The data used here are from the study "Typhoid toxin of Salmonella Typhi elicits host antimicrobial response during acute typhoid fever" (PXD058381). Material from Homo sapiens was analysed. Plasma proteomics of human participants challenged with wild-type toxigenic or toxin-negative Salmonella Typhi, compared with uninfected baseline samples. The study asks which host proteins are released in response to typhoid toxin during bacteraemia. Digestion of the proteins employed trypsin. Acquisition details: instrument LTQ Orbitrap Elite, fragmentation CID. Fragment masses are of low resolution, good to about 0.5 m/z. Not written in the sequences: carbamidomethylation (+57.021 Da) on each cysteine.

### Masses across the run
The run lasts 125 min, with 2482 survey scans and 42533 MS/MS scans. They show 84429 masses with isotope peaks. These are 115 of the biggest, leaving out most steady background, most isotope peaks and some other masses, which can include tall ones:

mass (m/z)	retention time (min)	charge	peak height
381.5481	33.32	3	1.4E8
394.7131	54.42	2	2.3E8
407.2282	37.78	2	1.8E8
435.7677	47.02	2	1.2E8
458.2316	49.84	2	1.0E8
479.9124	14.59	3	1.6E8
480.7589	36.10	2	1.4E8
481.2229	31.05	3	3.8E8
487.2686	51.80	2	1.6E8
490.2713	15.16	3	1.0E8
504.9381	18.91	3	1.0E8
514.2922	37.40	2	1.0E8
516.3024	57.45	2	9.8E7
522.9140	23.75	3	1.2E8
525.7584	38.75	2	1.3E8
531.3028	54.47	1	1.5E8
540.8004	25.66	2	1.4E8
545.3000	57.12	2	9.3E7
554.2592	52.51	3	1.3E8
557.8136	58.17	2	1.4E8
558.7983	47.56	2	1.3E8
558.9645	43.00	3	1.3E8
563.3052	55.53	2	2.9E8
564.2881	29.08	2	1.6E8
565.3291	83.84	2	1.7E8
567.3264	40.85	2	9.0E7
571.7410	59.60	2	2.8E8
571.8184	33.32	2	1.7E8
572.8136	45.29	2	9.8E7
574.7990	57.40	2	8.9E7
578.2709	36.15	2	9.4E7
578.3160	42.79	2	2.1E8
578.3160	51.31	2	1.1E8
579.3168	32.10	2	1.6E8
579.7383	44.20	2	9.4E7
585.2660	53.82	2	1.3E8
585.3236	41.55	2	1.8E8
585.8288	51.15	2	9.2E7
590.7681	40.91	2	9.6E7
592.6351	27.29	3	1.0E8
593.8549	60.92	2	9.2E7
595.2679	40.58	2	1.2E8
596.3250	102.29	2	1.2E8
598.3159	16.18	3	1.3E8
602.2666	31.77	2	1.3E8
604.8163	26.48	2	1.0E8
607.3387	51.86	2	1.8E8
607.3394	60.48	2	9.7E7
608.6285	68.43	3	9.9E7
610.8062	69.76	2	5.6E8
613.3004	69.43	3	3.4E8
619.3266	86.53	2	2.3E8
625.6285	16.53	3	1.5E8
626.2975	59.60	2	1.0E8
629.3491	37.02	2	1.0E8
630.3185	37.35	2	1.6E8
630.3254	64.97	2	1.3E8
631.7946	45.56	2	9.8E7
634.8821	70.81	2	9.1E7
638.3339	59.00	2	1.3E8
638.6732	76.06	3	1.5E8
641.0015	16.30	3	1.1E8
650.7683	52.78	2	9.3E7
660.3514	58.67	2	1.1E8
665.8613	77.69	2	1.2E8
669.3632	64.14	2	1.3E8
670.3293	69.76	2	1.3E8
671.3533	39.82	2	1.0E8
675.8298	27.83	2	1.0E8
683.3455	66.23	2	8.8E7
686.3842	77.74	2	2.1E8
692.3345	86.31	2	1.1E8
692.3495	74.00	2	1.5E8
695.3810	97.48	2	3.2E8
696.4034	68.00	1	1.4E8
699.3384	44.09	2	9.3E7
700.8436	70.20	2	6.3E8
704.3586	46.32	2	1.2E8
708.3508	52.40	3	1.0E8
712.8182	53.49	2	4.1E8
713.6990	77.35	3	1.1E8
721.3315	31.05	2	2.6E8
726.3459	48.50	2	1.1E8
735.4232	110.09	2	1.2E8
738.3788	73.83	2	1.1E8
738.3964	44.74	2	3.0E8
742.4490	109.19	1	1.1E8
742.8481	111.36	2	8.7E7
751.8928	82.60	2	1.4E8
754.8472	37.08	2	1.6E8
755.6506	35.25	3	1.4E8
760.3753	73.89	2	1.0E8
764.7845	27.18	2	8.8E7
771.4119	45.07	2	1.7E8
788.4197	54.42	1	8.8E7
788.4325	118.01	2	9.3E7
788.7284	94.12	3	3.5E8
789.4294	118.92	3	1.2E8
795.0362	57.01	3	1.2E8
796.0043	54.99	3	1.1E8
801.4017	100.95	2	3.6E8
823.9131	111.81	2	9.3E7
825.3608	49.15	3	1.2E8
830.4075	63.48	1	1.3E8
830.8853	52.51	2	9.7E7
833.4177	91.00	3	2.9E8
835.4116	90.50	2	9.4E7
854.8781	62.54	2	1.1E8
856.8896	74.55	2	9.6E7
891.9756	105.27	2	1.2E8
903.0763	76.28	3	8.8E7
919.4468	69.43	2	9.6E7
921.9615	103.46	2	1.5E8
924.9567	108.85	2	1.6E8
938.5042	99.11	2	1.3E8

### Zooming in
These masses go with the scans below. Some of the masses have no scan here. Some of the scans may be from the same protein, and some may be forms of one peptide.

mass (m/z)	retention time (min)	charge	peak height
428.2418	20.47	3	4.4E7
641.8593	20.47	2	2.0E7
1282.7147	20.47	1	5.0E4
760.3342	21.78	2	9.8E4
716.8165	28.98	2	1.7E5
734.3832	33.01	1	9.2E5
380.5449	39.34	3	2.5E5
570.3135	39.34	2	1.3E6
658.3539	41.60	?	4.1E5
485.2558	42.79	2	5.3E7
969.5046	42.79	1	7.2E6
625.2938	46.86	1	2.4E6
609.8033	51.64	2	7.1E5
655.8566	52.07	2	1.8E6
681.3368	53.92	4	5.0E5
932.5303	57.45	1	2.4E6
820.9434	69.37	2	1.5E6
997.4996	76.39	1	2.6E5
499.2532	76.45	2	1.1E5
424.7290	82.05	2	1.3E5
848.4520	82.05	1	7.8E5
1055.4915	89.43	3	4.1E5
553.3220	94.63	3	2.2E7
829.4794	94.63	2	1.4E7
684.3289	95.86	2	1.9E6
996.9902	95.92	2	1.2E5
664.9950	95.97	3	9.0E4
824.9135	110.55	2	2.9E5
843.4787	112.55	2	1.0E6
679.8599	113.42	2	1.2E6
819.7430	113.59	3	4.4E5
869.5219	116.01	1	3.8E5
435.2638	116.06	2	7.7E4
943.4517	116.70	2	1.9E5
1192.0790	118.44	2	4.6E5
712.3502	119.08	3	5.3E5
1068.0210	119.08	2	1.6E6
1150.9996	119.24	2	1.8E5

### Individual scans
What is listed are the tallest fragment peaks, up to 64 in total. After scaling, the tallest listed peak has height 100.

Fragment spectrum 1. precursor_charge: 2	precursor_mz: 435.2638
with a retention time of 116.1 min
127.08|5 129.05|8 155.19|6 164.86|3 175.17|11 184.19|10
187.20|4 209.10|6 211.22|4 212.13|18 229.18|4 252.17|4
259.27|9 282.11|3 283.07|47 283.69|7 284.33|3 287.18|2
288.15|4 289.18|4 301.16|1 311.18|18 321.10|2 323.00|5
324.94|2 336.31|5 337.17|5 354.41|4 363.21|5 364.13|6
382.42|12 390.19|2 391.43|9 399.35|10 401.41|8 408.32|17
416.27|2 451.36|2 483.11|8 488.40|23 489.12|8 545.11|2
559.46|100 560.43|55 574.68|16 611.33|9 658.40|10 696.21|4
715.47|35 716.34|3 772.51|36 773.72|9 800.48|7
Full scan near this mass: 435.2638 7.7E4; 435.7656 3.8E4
Explained peaks:
175.17 y1 +R
288.15 y2 +L
401.41 y3 +L
488.40 y4 +S
559.46 y5 +A
658.40 y6 +V
715.47 y7 +G
772.51 y8 +G
155.19 b2 +PG
212.13 b3 +G
311.18 b4 +V
451.36 b6-18
127.08 a2
184.19 a3
716.34 y7+i
Match: PGGVASLLR
Estimated confidence: firm, 99%
Source protein: Complement C4-A (C4A, P0C0L4) (or a close relative)

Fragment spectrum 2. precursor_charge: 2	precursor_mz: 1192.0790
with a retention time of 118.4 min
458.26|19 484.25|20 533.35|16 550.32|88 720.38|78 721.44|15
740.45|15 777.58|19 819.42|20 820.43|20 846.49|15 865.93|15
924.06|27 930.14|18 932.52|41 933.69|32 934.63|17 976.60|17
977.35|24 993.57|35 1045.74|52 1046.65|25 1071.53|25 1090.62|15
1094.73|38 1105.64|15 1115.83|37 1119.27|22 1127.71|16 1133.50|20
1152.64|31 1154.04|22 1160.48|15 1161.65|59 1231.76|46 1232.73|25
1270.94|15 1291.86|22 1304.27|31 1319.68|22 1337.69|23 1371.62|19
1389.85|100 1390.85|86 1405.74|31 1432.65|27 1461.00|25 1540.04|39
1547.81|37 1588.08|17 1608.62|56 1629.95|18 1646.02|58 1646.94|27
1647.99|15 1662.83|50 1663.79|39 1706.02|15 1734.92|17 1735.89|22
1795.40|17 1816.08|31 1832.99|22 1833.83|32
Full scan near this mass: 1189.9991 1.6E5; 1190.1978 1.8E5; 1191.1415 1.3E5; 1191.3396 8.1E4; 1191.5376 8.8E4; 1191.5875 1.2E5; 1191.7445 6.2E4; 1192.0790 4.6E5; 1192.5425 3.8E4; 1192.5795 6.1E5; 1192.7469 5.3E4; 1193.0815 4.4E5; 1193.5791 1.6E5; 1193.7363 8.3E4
Explained peaks:
550.32 y5
720.38 y7 +AV
819.42 y8 +V
932.52 y9 +L
1045.74 y10 +L
1231.76 y11 +W
1389.85 y13 +GT
1461.00 y14 +A
1735.89 y16 +QF
1152.64 b11
1734.92 b16
1833.83 b17 +V
533.35 y5-17
976.60 b9-18
977.35 b9-17
1547.81 b14-17
721.44 y7+i
1046.65 y10+i
1232.73 y11+i
1390.85 y13+i
Match: AN(deam)FDAQQFAGTWLLVAVGSACR
Estimated confidence: tentative, 45%
Could also be: ANFDAQ(deam)QFAGTWLLVAVGSACR [speculative, 25%]; ANFDAQQFAGTWLLVAVGSACR isolated at M+1 [speculative, 5%]
Source protein: Complement component C8 gamma chain (C8G, P07360), if the peptide is right

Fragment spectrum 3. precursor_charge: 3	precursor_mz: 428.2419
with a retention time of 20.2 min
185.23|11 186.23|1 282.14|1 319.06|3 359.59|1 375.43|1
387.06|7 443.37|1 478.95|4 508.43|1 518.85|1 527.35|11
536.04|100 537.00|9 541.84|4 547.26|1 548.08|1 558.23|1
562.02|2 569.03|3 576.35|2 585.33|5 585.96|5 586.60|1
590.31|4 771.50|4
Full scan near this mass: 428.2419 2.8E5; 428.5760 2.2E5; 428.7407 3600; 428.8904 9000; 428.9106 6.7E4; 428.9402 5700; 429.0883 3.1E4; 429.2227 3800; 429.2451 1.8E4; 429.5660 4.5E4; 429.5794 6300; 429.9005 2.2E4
Explained peaks:
771.50 y7
478.95 y9^2 +GQ
536.04 y10^2 +N
585.33 y11^2 +V
569.03 b11^2
576.35 y11-18^2
185.23 a2
Match: LVNGQSHISLSK
Estimated confidence: firm, 99%
Source protein: Complement C4-A (C4A, P0C0L4) (or a close relative)

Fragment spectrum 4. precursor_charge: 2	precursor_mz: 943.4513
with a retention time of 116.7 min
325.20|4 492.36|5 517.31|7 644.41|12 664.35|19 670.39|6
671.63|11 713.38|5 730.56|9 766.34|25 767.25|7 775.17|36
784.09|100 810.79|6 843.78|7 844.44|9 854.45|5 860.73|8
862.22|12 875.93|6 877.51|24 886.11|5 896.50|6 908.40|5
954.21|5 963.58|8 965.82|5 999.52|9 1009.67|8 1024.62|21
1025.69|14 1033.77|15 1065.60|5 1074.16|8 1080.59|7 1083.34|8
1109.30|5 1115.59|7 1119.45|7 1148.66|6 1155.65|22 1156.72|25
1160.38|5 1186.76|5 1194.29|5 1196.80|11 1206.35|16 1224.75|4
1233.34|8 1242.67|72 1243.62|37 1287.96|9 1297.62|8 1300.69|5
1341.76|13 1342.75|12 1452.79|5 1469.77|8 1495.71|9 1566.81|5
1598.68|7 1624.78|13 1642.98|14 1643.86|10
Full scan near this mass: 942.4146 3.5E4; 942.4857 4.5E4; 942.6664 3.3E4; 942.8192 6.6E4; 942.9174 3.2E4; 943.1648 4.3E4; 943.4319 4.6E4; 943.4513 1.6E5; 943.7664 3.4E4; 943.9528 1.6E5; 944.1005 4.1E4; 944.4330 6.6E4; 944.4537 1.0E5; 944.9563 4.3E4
Explained peaks:
492.36 y4
730.56 y6 +TH
877.51 y7 +F
1024.62 y8 +F
1155.65 y9 +M
1242.67 y10 +S
1341.76 y11 +V
671.63 y11^2
1469.77 y12 +Q
1566.81 y13 +P
784.09 y13^2
886.11 y15^2 +GF
644.41 b6
1009.67 b9 +SMF
1156.72 b10 +F
1495.71 b13 +THT
1224.75 y10-18
1452.79 y12-17
775.17 y13-18^2
713.38 b7-18
844.44 b8-18
1624.78 b14-18
517.31 a5
1025.69 y8+i
1243.62 y10+i
1342.75 y11+i
Match: (fo)-SGFPQVSMFFTHTFPK
Estimated confidence: fair, 75%
Could also be: S(fo)GFPQVSMFFTHTFPK [speculative, 10%]
The site of the modification is ambiguous.
Source protein: Histidine-rich glycoprotein (HRG, P04196)

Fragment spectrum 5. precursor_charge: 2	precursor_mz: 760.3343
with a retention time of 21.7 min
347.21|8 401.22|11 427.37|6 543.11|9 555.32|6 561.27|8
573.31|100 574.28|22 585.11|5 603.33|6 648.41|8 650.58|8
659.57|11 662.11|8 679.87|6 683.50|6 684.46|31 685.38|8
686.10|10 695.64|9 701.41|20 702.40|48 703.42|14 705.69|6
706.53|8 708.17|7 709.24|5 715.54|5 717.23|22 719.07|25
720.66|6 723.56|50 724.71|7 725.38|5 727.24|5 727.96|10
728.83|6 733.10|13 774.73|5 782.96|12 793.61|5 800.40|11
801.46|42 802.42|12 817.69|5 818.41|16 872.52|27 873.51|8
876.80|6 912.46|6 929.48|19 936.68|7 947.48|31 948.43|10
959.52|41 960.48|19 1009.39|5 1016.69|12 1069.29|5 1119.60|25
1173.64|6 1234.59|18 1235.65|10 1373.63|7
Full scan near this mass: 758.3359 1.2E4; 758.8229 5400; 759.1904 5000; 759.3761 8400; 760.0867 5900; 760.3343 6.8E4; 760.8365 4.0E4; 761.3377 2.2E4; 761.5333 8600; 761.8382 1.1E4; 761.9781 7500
Explained peaks:
347.21 y3 +AEK
573.31 y5 +PE
702.40 y6 +E
801.46 y7 +V
872.52 y8 +A
959.52 y9 +S
1119.60 y10 +C
1234.59 y11 +D
401.22 b4
561.27 b5 +C
648.41 b6 +S
818.41 b8 +AV
947.48 b9 +E
1173.64 b11 +PE
1373.63 b13 +AE
555.32 y5-18
659.57 y12-18^2
543.11 b5-18
701.41 b7-18
800.40 b8-18
929.48 b9-18
574.28 y5+i
703.42 y6+i
802.42 y7+i
873.51 y8+i
948.43 b9+i
960.48 y9+i
1235.65 y11+i
Match: SPTDCSAVEPEAEK
Estimated confidence: firm, 99%
Source protein: Histidine-rich glycoprotein (HRG, P04196)

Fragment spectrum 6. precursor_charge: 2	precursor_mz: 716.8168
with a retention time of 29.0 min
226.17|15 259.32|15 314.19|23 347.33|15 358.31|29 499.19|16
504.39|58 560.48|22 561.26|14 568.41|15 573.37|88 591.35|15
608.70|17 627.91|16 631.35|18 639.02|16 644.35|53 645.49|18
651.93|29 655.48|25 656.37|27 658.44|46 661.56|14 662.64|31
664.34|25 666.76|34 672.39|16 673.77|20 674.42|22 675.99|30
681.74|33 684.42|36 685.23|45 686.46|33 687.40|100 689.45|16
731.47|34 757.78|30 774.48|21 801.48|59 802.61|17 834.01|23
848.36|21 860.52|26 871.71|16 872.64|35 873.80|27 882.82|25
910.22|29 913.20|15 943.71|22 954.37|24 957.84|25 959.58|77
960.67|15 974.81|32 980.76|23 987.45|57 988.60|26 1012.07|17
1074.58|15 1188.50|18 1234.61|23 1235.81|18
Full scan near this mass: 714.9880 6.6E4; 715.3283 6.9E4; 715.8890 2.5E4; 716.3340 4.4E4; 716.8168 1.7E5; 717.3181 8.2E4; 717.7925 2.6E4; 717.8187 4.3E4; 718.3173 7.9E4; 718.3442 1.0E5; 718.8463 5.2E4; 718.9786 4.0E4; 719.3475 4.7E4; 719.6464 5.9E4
Against scan 5, this peptide measures about 87.04 Da lighter. The peaks in common include scan 5's y3, y5, y7, y8, y9 and y11. Moved by the same mass: that scan's b4 to 314.19 (b3 here), b6 to 561.26 (b5 here), b8 to 731.47 (b7 here), b9 to 860.52 (b8 here).
Explained peaks:
347.33 y3 +AEK
573.37 y5 +PE
801.48 y7 +VE
872.64 y8 +A
959.58 y9 +S
560.48 y10^2 +C
1234.61 y11 +D
314.19 b3 +PTD
561.26 b5 +CS
731.47 b7 +AV
860.52 b8 +E
802.61 y7+i
960.67 y9+i
1235.81 y11+i
Match: PTDCSAVEPEAEK
Estimated confidence: firm, 99%
Source protein: Histidine-rich glycoprotein (HRG, P04196)

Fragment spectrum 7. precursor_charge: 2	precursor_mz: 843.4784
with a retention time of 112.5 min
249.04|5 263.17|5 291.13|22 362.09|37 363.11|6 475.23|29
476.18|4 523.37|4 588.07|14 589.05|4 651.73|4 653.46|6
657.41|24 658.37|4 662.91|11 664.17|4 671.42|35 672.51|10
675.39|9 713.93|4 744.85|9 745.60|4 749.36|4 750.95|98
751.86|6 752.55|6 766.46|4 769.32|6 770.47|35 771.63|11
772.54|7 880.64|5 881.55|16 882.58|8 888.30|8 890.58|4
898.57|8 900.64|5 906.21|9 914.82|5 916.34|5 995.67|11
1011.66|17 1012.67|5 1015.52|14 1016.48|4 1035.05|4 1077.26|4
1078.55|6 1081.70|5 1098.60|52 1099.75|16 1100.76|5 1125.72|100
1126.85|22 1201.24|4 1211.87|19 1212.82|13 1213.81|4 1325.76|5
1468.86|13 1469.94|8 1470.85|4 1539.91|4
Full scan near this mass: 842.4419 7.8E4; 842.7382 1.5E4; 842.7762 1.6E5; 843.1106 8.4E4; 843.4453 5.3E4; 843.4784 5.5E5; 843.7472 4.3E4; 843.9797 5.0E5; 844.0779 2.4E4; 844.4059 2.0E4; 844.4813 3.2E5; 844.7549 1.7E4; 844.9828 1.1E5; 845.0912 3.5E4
Explained peaks:
671.42 y6
770.47 y7 +V
1011.66 y9 +LQ
1098.60 y10 +S
1211.87 y11 +L
662.91 y12^2 +L
291.13 b2 +(fo)-DF
362.09 b3 +A
475.23 b4 +L
675.39 b6 +LS
1015.52 b9 +LQV
1468.86 b13
1539.91 b14 +A
653.46 y6-18
752.55 y7-18
880.64 y8-18
881.55 y8-17
1081.70 y10-17
657.41 b6-18
263.17 a2
1325.76 a12
363.11 b3+i
476.18 b4+i
672.51 y6+i
771.63 y7+i
882.58 y8-17+i
1012.67 y9+i
1016.48 b9+i
1099.75 y10+i
1212.82 y11+i
1469.94 b13+i
Match: (fo)-DFALLSLQVPLKDAK
Estimated confidence: good, 90%
Source protein: Complement C4-A (C4A, P0C0L4) (or a close relative)

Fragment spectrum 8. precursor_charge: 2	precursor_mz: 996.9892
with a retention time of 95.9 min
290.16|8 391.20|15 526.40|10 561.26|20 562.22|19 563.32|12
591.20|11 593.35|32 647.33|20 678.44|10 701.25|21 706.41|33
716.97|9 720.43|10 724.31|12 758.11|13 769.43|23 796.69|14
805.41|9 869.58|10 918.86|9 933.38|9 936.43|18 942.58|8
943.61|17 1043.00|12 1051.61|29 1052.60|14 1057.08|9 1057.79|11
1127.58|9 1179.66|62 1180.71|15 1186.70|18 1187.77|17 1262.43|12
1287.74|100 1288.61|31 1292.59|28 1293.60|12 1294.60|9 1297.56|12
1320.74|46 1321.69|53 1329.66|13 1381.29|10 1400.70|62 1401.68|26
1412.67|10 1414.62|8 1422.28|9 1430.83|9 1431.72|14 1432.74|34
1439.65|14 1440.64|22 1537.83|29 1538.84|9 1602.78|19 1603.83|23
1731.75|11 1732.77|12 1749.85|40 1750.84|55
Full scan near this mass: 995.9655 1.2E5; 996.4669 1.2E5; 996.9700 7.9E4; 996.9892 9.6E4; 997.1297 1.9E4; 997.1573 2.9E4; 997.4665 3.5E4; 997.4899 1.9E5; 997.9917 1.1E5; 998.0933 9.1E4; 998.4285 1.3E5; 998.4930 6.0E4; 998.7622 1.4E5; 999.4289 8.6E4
Explained peaks:
391.20 y3 +FPK
942.58 y7
1057.79 y8 +D
1186.70 y9 +E
1287.74 y10 +T
1400.70 y11 +L
1537.83 y12 +H
769.43 y12^2
869.58 y14^2 +EA
593.35 b5
706.41 b6 +L
936.43 b8 +TE
1051.61 b9 +D
526.40 b9^2
1179.66 b10 +Q
1292.59 b11 +I
1439.65 b12 +F
720.43 b12^2
1602.78 b13 +Y
1749.85 b14 +F
1731.75 b14-18
678.44 a6
701.25 y5 or y11^2
1052.60 b9+i
1180.71 b10+i
1187.77 y9+i
1288.61 y10+i
1293.60 b11+i
1401.68 y11+i
1538.84 y12+i
1603.83 b13+i
1732.77 b14-18+i
Match: (fo)-VQEAHLTEDQIFYFPK
Estimated confidence: good, 85%
Source protein: Complement component C8 gamma chain (C8G, P07360)

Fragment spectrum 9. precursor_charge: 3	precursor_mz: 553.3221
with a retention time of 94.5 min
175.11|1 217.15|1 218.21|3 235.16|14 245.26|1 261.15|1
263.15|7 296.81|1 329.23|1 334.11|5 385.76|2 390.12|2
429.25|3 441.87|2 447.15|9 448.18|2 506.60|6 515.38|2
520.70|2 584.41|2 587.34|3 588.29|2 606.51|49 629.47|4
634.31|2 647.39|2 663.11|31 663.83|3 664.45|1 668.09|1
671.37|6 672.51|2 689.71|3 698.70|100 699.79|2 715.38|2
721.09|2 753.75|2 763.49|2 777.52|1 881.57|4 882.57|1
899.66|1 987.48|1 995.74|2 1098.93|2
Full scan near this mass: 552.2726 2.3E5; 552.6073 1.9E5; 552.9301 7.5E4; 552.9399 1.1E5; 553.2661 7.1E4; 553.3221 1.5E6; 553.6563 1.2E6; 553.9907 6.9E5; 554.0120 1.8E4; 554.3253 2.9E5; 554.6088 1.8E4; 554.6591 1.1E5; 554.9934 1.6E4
Relative to scan 7, this peptide measures about 28.00 Da lighter. The peaks in common include that scan's y6 and y12^2. Moved by the same mass: that scan's b2 to 263.15, b3 to 334.11, b4 to 447.15, b6 to 647.39.
Explained peaks:
218.21 y2 +AK
671.37 y6
506.60 y9^2 +LQV
606.51 y11^2 +LS
663.11 y12^2 +L
698.70 y13^2 +A
263.15 b2 +DF
334.11 b3 +A
447.15 b4 +L
647.39 b6 +LS
721.09 b13^2
881.57 y8-17
429.25 b4-18
629.47 b6-18
235.16 a2
448.18 b4+i
672.51 y6+i
882.57 y8-17+i
Match: DFALLSLQVPLKDAK
Estimated confidence: firm, 99%
Source protein: Complement C4-A (C4A, P0C0L4) (or a close relative)

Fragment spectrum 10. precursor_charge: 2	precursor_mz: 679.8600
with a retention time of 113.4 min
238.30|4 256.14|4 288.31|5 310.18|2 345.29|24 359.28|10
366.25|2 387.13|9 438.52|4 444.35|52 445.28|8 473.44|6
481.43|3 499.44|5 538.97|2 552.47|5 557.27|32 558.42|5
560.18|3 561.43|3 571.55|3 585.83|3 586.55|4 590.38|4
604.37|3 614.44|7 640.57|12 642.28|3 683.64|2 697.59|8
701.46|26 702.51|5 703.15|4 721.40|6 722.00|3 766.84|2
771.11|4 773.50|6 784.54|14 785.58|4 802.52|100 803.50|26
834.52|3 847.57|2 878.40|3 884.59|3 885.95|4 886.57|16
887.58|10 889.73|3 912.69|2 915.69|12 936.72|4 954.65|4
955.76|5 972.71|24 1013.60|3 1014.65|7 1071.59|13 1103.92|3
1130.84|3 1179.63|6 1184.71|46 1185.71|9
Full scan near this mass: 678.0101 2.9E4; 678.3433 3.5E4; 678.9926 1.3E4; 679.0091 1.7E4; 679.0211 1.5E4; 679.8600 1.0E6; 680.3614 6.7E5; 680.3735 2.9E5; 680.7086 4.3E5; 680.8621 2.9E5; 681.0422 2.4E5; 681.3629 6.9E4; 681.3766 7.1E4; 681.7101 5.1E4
Explained peaks:
288.31 y2 +LR
345.29 y3 +G
473.44 y4 +Q
586.55 y5 +L
701.46 y6 +D
802.52 y7 +T
915.69 y8 +I
972.71 y9 +G
552.47 y10^2 +M
256.14 b2 +(fo)-LN
387.13 b3 +M
444.35 b4 +G
557.27 b5 +I
773.50 b7 +TD
886.57 b8 +L
1014.65 b9 +Q
1071.59 b10 +G
1184.71 b11 +L
784.54 y7-18
954.65 y9-18
238.30 b2-18
640.57 b6-18
359.28 a3
445.28 b4+i
558.42 b5+i
702.51 y6+i
803.50 y7+i
887.58 b8+i
1185.71 b11+i
Match: (fo)-LNMGITDLQGLR
Estimated confidence: good, 90%
Source protein: Complement C4-A (C4A, P0C0L4) (or a close relative)

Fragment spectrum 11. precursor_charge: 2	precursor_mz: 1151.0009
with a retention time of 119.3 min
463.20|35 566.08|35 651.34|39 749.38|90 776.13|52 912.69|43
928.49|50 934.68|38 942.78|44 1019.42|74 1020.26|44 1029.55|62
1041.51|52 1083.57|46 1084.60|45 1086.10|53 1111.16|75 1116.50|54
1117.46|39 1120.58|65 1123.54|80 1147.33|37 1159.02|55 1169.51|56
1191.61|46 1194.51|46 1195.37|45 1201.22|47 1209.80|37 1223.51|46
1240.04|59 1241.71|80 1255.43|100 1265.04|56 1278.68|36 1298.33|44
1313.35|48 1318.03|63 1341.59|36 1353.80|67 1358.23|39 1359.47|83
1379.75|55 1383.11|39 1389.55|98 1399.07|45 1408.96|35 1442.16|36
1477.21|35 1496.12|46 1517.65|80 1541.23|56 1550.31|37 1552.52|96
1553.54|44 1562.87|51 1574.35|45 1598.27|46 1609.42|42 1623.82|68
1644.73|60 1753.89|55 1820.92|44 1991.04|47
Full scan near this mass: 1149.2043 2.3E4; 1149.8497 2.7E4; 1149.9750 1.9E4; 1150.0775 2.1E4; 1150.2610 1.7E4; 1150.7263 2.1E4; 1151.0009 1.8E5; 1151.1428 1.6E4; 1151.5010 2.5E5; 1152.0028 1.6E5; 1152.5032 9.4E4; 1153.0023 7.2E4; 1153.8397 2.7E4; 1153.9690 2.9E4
Explained peaks:
463.20 y4
749.38 y7 +GTQ
1041.51 y9 +EY
1169.51 y10 +Q
1019.42 b9
1389.55 b12 +LQE
1552.52 b13 +Y
1020.26 b9+i
1553.54 b13+i
Match: (fo)-AACAQLNDFLQEYGTQGCQV
Estimated confidence: speculative, 35%
Source protein: Complement C4-A (C4A, P0C0L4) (or a close relative), if the peptide is right

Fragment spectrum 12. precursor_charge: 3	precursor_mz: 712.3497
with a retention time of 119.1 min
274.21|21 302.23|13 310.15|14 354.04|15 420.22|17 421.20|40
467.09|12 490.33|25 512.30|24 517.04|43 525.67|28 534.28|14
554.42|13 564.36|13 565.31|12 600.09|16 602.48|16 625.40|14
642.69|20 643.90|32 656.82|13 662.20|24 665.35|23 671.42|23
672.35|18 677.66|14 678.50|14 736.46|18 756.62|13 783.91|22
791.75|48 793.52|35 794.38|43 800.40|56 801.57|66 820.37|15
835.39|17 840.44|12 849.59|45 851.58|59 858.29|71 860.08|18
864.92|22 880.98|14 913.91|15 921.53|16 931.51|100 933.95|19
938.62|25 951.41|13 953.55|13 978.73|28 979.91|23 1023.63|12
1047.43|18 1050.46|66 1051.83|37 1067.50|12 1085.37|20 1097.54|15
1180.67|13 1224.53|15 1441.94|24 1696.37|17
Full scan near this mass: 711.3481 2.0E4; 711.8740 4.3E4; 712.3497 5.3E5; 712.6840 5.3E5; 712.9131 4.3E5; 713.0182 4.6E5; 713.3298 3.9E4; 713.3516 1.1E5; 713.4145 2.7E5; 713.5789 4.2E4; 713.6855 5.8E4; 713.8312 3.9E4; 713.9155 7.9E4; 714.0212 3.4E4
Explained peaks:
274.21 y3 +PSA
421.20 y4 +F
534.28 y5 +I
794.38 y7 +FL
851.58 y8 +G
938.62 y9 +S
1085.37 y10 +F
678.50 b6
951.41 b9 +ADS
1050.46 b10 +V
525.67 b10^2
642.69 b12^2 +FS
671.42 b13^2 +G
801.57 b15^2 +FL
858.29 b16^2 +I
931.51 b17^2 +F
1023.63 b19^2 +PS
517.04 b10-18^2
Match: IYQGSEADSVFSGFLIFPSA
Estimated confidence: good, 90%
Source protein: Complement C1q subcomponent subunit A (C1QA, P02745)

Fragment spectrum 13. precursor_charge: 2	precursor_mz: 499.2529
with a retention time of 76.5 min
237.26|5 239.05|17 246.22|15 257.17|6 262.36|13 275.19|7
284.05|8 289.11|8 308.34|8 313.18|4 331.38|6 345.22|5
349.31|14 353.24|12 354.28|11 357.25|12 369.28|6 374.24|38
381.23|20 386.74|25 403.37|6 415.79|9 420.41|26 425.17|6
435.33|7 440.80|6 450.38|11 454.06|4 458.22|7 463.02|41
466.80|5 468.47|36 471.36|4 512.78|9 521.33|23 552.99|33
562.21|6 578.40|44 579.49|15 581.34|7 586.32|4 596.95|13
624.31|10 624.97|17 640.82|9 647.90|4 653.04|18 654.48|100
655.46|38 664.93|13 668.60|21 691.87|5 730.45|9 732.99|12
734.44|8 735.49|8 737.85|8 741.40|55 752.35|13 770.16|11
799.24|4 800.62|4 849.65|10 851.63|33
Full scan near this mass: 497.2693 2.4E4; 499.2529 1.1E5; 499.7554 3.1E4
Explained peaks:
246.22 y2 +VK
374.24 y3 +Q
521.33 y4 +F
578.40 y5 +G
741.40 y6 +Y
257.17 b2 +(fo)-VE
624.31 b5 +YGF
752.35 b6 +Q
357.25 y3-17
239.05 b2-18
734.44 b6-18
579.49 y5+i
Match: (fo)-VEYGFQVK
Estimated confidence: good, 85%
Source protein: Complement C4-A (C4A, P0C0L4) (or a close relative)

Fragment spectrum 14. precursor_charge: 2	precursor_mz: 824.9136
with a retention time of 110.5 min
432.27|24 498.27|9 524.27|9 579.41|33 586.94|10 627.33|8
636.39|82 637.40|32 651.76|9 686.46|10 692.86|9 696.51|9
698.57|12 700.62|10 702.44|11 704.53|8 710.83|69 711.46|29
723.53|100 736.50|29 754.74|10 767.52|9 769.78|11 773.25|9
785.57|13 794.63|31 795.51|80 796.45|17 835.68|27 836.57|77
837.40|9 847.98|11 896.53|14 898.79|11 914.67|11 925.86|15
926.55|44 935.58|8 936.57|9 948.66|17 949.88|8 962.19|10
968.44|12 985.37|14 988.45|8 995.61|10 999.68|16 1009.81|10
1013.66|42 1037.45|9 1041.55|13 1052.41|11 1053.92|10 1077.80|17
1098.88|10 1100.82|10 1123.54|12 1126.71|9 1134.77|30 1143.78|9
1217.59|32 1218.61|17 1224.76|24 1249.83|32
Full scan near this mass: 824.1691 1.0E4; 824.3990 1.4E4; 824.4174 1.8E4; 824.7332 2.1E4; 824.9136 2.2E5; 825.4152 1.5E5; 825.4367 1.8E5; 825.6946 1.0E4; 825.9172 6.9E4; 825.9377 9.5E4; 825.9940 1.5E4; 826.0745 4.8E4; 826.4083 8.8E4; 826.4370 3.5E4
Explained peaks:
432.27 y3 +EQR
579.41 y4 +F
636.39 y5 +G
723.53 y6 +S
836.57 y7 +L
935.58 y8 +V
1224.76 y11 +SDS
710.83 y13^2 +PV
767.52 y14^2 +L
627.33 b6
926.55 b9 +SVL
1013.66 b10 +S
1217.59 b12 +GF
696.51 b7-18
795.51 b8-18
995.61 b10-18
686.46 a7
637.40 y5+i
796.45 b8-18+i
837.40 y7+i
1218.61 b12+i
Match: (fo)-SLPVSDSVLSGFEQR
Estimated confidence: good, 85%
Source protein: Complement component C8 gamma chain (C8G, P07360)

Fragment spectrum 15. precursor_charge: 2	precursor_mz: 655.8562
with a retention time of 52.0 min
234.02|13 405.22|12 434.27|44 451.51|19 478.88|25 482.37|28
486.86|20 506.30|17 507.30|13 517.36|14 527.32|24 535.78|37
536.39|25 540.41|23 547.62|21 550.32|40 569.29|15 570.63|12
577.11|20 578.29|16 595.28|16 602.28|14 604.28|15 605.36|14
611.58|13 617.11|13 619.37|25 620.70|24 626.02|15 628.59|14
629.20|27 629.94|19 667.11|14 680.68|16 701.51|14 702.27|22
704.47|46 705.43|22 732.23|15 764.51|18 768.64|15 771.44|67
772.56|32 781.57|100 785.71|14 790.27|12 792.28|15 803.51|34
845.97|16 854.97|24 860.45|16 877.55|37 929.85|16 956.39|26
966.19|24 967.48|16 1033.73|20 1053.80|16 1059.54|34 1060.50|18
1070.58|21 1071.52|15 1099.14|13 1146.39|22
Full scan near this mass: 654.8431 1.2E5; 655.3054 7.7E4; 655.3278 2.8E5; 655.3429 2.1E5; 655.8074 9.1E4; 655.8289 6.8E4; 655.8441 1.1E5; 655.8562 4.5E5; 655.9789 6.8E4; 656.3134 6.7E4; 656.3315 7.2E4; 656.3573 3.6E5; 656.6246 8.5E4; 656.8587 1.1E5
Against scan 3, the neutral mass is about 27.99 Da heavier. Recurring here: scan 3's y7, y9^2 and y10^2.
Explained peaks:
234.02 y2 +SK
434.27 y4 +SL
771.44 y7 +SHI
956.39 y9 +GQ
478.88 y9^2
1070.58 y10 +N
535.78 y10^2
540.41 b5
764.51 b7 +SH
877.55 b8 +I
860.45 b8-17
1059.54 b10-18
772.56 y7+i
1060.50 b10-18+i
1071.52 y10+i
Match: (fo)-LVNGQSHISLSK
Estimated confidence: good, 90%
Source protein: Complement C4-A (C4A, P0C0L4) (or a close relative)

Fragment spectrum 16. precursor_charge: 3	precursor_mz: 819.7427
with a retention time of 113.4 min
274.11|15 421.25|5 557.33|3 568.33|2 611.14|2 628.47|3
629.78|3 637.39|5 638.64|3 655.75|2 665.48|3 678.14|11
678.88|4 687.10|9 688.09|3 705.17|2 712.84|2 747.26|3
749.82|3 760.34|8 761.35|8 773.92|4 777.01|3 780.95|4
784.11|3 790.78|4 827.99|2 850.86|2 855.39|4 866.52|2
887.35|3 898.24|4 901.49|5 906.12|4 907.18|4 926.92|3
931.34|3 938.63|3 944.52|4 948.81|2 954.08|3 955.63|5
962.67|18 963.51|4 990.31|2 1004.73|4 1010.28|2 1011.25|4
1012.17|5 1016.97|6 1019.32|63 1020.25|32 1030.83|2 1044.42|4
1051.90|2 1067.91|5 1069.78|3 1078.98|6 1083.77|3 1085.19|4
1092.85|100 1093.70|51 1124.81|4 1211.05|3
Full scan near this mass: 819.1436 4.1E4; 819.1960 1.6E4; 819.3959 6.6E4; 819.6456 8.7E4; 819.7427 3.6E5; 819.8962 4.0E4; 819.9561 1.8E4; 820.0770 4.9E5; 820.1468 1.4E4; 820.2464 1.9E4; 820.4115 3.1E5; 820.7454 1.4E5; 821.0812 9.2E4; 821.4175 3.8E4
Against scan 12, this peptide measures about 322.18 Da heavier. The peaks in common include scan 12's y3, y4 and y9. Shifted by that mass, divided by the ion's charge: that scan's b10^2 to 687.10 (b13^2 here), b15^2 to 962.67 (b18^2 here), b16^2 to 1019.32 (b19^2 here), b17^2 to 1092.85 (b20^2 here).
Explained peaks:
274.11 y3 +PSA
421.25 y4 +F
938.63 y9
637.39 b12^2
687.10 b13^2 +V
760.34 b14^2 +F
906.12 b17^2 +SGF
962.67 b18^2 +L
1019.32 b19^2 +I
1092.85 b20^2 +F
678.14 b13-18^2
Match: KGHIYQGSEADSVFSGFLIFPSA
Estimated confidence: good, 90%
Source protein: Complement C1q subcomponent subunit A (C1QA, P02745)

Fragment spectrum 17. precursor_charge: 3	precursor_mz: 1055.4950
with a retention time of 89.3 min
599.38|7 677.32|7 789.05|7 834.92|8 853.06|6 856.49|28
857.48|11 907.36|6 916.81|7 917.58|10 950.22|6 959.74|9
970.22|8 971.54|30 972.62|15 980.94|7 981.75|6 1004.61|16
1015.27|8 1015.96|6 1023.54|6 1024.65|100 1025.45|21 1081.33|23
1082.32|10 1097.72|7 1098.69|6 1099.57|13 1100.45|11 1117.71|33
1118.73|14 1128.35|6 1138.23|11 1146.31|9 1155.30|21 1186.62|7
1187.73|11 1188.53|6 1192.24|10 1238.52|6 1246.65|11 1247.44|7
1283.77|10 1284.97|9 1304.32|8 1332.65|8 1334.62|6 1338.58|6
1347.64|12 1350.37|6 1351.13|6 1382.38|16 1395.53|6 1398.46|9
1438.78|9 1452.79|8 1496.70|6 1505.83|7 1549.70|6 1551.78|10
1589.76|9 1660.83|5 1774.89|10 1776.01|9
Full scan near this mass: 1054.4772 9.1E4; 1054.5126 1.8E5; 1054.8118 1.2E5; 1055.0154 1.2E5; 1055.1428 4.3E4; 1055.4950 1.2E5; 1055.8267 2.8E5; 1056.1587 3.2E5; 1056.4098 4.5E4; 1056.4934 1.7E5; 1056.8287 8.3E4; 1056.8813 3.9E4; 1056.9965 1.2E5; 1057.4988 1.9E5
Explained peaks:
599.38 y5
856.49 y7 +PC
971.54 y8 +D
1099.57 y9 +Q
1246.65 y10 +F
1505.83 y13 +DGS
789.05 y14^2 +A
853.06 y15^2 +Q
980.94 y17^2 +QQ
1024.65 y18^2 +S
1081.33 y19^2 +L
1004.61 b8
1117.71 b9 +L
1332.65 b11 +SQ
1774.89 b15
1097.72 b19^2
1155.30 b20^2 +D
1283.77 b22^2 +PC
1186.62 b10-18
1146.31 b20-18^2
857.48 y7+i
972.62 y8+i
1100.45 y9+i
1118.73 b9+i
1776.01 b15+i
Match: LQETSNW(diox)LLSQQQADGSFQDPCPVLDR
Estimated confidence: fair, 75%
Source protein: Complement C4-A (C4A, P0C0L4), if the peptide is right

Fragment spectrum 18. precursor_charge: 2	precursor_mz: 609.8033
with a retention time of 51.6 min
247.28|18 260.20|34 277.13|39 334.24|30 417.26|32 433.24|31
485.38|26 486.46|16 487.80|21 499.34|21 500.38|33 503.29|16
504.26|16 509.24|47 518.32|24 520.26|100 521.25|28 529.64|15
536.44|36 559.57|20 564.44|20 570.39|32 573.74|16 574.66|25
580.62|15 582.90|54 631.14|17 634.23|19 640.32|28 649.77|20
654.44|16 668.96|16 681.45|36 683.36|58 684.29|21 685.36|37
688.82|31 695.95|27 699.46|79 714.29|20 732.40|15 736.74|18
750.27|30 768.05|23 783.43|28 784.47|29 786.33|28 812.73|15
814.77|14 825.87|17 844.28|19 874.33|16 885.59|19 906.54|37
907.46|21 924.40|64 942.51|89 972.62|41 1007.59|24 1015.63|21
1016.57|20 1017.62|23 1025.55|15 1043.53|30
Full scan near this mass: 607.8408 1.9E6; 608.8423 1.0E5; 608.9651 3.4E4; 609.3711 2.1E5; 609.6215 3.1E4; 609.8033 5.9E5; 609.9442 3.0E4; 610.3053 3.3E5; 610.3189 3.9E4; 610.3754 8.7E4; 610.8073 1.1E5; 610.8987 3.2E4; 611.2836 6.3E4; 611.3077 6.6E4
Explained peaks:
277.13 y2 +TR(cit)
433.24 y4 +GV
520.26 y5 +S
683.36 y6 +Y
784.47 y7 +T
885.59 y8 +T
972.62 y9 +S
247.28 b2 +FV
334.24 b3 +S
699.46 b6 +TTY
786.33 b7 +S
942.51 b9 +GV
1043.53 b10 +T
503.29 y5-17
417.26 b4-18
518.32 b5-18
1025.55 b10-18
536.44 b5 or y10^2
521.25 y5+i
684.29 y6+i
Match: FVSTTYSGVTR(cit)
Estimated confidence: good, 90%
Source protein: Keratin, type II cytoskeletal 1 (KRT1, P04264) (or a close relative), a common contaminant

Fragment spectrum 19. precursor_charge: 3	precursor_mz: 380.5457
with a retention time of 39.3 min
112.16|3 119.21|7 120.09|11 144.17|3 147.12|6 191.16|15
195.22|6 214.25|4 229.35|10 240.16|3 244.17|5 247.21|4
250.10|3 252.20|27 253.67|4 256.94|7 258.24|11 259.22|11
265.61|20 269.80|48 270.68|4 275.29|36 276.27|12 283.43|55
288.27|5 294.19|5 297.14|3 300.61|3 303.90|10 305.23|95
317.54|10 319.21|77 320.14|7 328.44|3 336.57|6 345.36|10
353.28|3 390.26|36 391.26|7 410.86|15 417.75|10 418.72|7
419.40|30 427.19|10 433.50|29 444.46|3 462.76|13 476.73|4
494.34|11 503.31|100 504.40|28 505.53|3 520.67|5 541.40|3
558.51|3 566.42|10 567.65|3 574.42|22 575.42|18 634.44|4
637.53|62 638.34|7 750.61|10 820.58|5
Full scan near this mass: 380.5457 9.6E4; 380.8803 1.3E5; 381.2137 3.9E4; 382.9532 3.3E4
Explained peaks:
147.12 y1 +K
275.29 y2 +Q
390.26 y3 +D
503.31 y4 +L
252.20 y4^2
574.42 y5 +A
820.58 y7 +VF
410.86 y7^2
419.40 b3 +YRV
566.42 b4 +F
637.53 b5 +A
319.21 b5^2
750.61 b6 +L
433.50 b7^2 +D
258.24 y2-17
120.09 imm. F
504.40 y4+i
638.34 b5+i
Match: YRVFALDQK
Estimated confidence: firm, 99%
Source protein: Complement C4-A (C4A, P0C0L4) (or a close relative)

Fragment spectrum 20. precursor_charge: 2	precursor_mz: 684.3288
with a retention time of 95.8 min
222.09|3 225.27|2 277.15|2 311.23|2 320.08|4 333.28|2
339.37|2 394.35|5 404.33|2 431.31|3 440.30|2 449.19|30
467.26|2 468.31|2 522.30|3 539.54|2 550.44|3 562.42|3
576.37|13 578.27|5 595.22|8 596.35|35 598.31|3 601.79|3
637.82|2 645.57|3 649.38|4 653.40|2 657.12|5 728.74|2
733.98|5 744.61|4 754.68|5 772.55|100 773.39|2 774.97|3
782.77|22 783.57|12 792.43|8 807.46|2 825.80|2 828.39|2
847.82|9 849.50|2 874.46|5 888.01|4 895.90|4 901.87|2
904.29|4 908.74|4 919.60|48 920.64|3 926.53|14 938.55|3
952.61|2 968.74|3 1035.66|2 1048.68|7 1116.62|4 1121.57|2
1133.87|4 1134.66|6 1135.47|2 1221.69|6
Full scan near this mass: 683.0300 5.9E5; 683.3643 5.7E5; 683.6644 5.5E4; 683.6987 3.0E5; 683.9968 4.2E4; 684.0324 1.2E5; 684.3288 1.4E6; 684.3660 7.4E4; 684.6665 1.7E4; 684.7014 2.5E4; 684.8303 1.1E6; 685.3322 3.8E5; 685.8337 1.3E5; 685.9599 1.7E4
Explained peaks:
333.28 y3 +VSK
404.33 y4 +A
576.37 y6 +GD
772.55 y8 +PV
919.60 y9 +F
1048.68 y10 +E
320.08 b3 +(fo)-GSF
449.19 b4 +E
596.35 b5 +F
792.43 b7 +PV
849.50 b8 +G
1134.66 b11 +DAV
1221.69 b12 +S
431.31 b4-18
578.27 b5-18
1116.62 b11-18
773.39 y8+i
920.64 y9+i
1135.47 b11+i
Match: (fo)-GSFEFPVGDAVSK
Estimated confidence: good, 85%
Source protein: Complement C4-A (C4A, P0C0L4) (or a close relative)

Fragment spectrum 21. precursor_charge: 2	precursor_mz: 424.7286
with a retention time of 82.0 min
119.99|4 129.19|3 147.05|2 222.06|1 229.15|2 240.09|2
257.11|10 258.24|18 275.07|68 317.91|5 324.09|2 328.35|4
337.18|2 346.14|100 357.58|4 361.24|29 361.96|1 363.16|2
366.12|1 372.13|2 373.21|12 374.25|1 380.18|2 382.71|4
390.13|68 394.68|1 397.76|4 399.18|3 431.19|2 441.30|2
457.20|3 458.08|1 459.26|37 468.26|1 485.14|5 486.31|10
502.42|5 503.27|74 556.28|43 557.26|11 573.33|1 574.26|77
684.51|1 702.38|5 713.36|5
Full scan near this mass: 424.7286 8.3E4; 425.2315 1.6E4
Relative to scan 19, this peptide measures about 291.17 Da lighter. Recurring here: that scan's y1, y3, y4 and y5. Shifted by that mass: that scan's b5 to 346.14 (b3 here), b6 to 459.26 (b4 here).
Explained peaks:
147.05 y1 +K
390.13 y3 +DQ
503.27 y4 +L
574.26 y5 +A
361.24 y6^2 +F
346.14 b3 +(fo)-VFA
459.26 b4 +L
702.38 b6 +DQ
373.21 y3-17
485.14 y4-18
486.31 y4-17
556.28 b5-18
257.11 b2-18 or y2-18
275.07 b2 or y2
119.99 imm. F
374.25 y3-17+i
Match: (fo)-VFALDQK
Estimated confidence: good, 90%
Source protein: Complement C4-A (C4A, P0C0L4) (or a close relative)

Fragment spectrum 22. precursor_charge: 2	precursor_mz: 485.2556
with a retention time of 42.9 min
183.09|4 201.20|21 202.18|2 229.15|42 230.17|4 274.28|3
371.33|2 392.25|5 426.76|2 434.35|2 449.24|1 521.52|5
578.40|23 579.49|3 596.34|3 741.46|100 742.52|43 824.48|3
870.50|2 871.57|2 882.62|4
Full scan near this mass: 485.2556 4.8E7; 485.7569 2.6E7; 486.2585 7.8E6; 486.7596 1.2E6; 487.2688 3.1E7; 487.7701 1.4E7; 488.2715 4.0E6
Against scan 13, the neutral mass is about 27.99 Da lighter. Recurring here: that scan's y4, y5 and y6. Shifted by that mass: scan 13's b2 to 229.15, b5 to 596.34.
Explained peaks:
521.52 y4
578.40 y5 +G
741.46 y6 +Y
870.50 y7 +E
229.15 b2 +VE
392.25 b3 +Y
449.24 b4 +G
596.34 b5 +F
201.20 a2
579.49 y5+i
742.52 y6+i
Match: VEYGFQVK
Estimated confidence: firm, 99%
Source protein: Complement C4-A (C4A, P0C0L4) (or a close relative)

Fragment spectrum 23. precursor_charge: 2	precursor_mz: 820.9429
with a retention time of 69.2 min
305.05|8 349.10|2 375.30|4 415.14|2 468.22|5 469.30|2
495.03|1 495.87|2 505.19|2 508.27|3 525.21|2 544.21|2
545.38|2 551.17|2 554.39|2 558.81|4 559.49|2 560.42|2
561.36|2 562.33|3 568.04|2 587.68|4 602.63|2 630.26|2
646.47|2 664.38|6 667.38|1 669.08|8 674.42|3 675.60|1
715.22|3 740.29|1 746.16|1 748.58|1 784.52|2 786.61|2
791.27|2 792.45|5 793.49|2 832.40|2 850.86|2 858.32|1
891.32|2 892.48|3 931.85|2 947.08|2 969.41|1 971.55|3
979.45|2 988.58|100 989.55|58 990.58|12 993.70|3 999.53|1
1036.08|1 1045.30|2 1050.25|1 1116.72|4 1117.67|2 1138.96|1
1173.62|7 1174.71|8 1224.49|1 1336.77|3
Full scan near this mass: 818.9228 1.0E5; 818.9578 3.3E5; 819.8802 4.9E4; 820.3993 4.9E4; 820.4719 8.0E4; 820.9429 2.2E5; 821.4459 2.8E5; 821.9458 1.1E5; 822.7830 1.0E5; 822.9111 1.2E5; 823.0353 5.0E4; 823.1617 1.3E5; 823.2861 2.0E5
Explained peaks:
508.27 y4
664.38 y6 +GV
792.45 y7 +Q
988.58 y9 +PV
1173.62 y11 +GK
1336.77 y12 +Y
669.08 y12^2
305.05 b2 +(fo)-YI
468.22 b3 +Y
971.55 y9-17
469.30 b3+i
793.49 y7+i
989.55 y9+i
Match: (fo)-YIYGKPVQGVAYVR
Estimated confidence: good, 85%
Source protein: Complement C4-A (C4A, P0C0L4) (or a close relative)

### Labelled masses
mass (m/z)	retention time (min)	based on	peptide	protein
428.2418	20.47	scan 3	LVNGQSHISLSK	C4A (or a close relative)
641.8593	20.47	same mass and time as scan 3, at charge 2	LVNGQSHISLSK	C4A (or a close relative)
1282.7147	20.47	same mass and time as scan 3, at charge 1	LVNGQSHISLSK	C4A (or a close relative)
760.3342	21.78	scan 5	SPTDCSAVEPEAEK	HRG
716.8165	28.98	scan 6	PTDCSAVEPEAEK	HRG
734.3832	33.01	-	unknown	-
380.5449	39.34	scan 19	YRVFALDQK	C4A (or a close relative)
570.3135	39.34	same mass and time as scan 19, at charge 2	YRVFALDQK	C4A (or a close relative)
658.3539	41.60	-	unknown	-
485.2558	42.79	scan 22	VEYGFQVK	C4A (or a close relative)
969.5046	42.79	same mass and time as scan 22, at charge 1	VEYGFQVK	C4A (or a close relative)
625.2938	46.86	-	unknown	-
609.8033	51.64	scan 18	FVSTTYSGVTR(cit)	KRT1 (or a close relative), a contaminant
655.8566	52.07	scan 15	(fo)-LVNGQSHISLSK	C4A (or a close relative)
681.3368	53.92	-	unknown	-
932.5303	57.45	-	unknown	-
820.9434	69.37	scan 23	(fo)-YIYGKPVQGVAYVR	C4A (or a close relative)
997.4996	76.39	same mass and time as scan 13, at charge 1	(fo)-VEYGFQVK	C4A (or a close relative)
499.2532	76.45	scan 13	(fo)-VEYGFQVK	C4A (or a close relative)
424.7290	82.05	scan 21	(fo)-VFALDQK	C4A (or a close relative)
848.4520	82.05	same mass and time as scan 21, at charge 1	(fo)-VFALDQK	C4A (or a close relative)
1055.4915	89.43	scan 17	LQETSNW(diox)LLSQQQADGSFQDPCPVLDR (uncertain)	C4A, if the peptide is right
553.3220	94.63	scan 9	DFALLSLQVPLKDAK	C4A (or a close relative)
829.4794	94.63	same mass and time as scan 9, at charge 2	DFALLSLQVPLKDAK	C4A (or a close relative)
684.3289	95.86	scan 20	(fo)-GSFEFPVGDAVSK	C4A (or a close relative)
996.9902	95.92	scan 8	(fo)-VQEAHLTEDQIFYFPK	C8G
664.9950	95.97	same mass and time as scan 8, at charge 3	(fo)-VQEAHLTEDQIFYFPK	C8G
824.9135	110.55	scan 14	(fo)-SLPVSDSVLSGFEQR	C8G
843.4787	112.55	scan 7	(fo)-DFALLSLQVPLKDAK	C4A (or a close relative)
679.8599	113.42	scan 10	(fo)-LNMGITDLQGLR	C4A (or a close relative)
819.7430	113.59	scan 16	KGHIYQGSEADSVFSGFLIFPSA	C1QA
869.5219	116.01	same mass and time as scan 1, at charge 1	PGGVASLLR	C4A (or a close relative)
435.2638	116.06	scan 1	PGGVASLLR	C4A (or a close relative)
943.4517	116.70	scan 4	(fo)-SGFPQVSMFFTHTFPK (site uncertain)	HRG
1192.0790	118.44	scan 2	AN(deam)FDAQQFAGTWLLVAVGSACR (only a guess)	C8G, if the peptide is right
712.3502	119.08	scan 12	IYQGSEADSVFSGFLIFPSA	C1QA
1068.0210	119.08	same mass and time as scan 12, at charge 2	IYQGSEADSVFSGFLIFPSA	C1QA
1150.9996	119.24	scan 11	(fo)-AACAQLNDFLQEYGTQGCQV (only a guess)	C4A (or a close relative), if the peptide is right

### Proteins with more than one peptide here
- Scans 1, 3, 7, 9, 10, 13, 15, 19, 20, 21, 22 and 23: 9 peptides of Complement C4-A (C4A, P0C0L4). These scans cover residues 81-95, 158-166, 270-283, 305-316, 326-337, 917-929, 997-1005 and 1623-1630 of its 1744 residues. Each could also come from a close relative. Scans 11 and 17 may belong here too.
- Scans 4, 5 and 6: 3 peptides of Histidine-rich glycoprotein (HRG, P04196). These scans cover residues 20-33 and 510-525 of its 525 residues.
- Scans 8 and 14: 2 peptides of Complement component C8 gamma chain (C8G, P07360). These scans cover residues 154-184 of its 202 residues. Scan 2 may belong here too.
- Scans 12 and 16: 2 peptides of Complement C1q subcomponent subunit A (C1QA, P02745). These scans cover residues 223-245 of its 245 residues.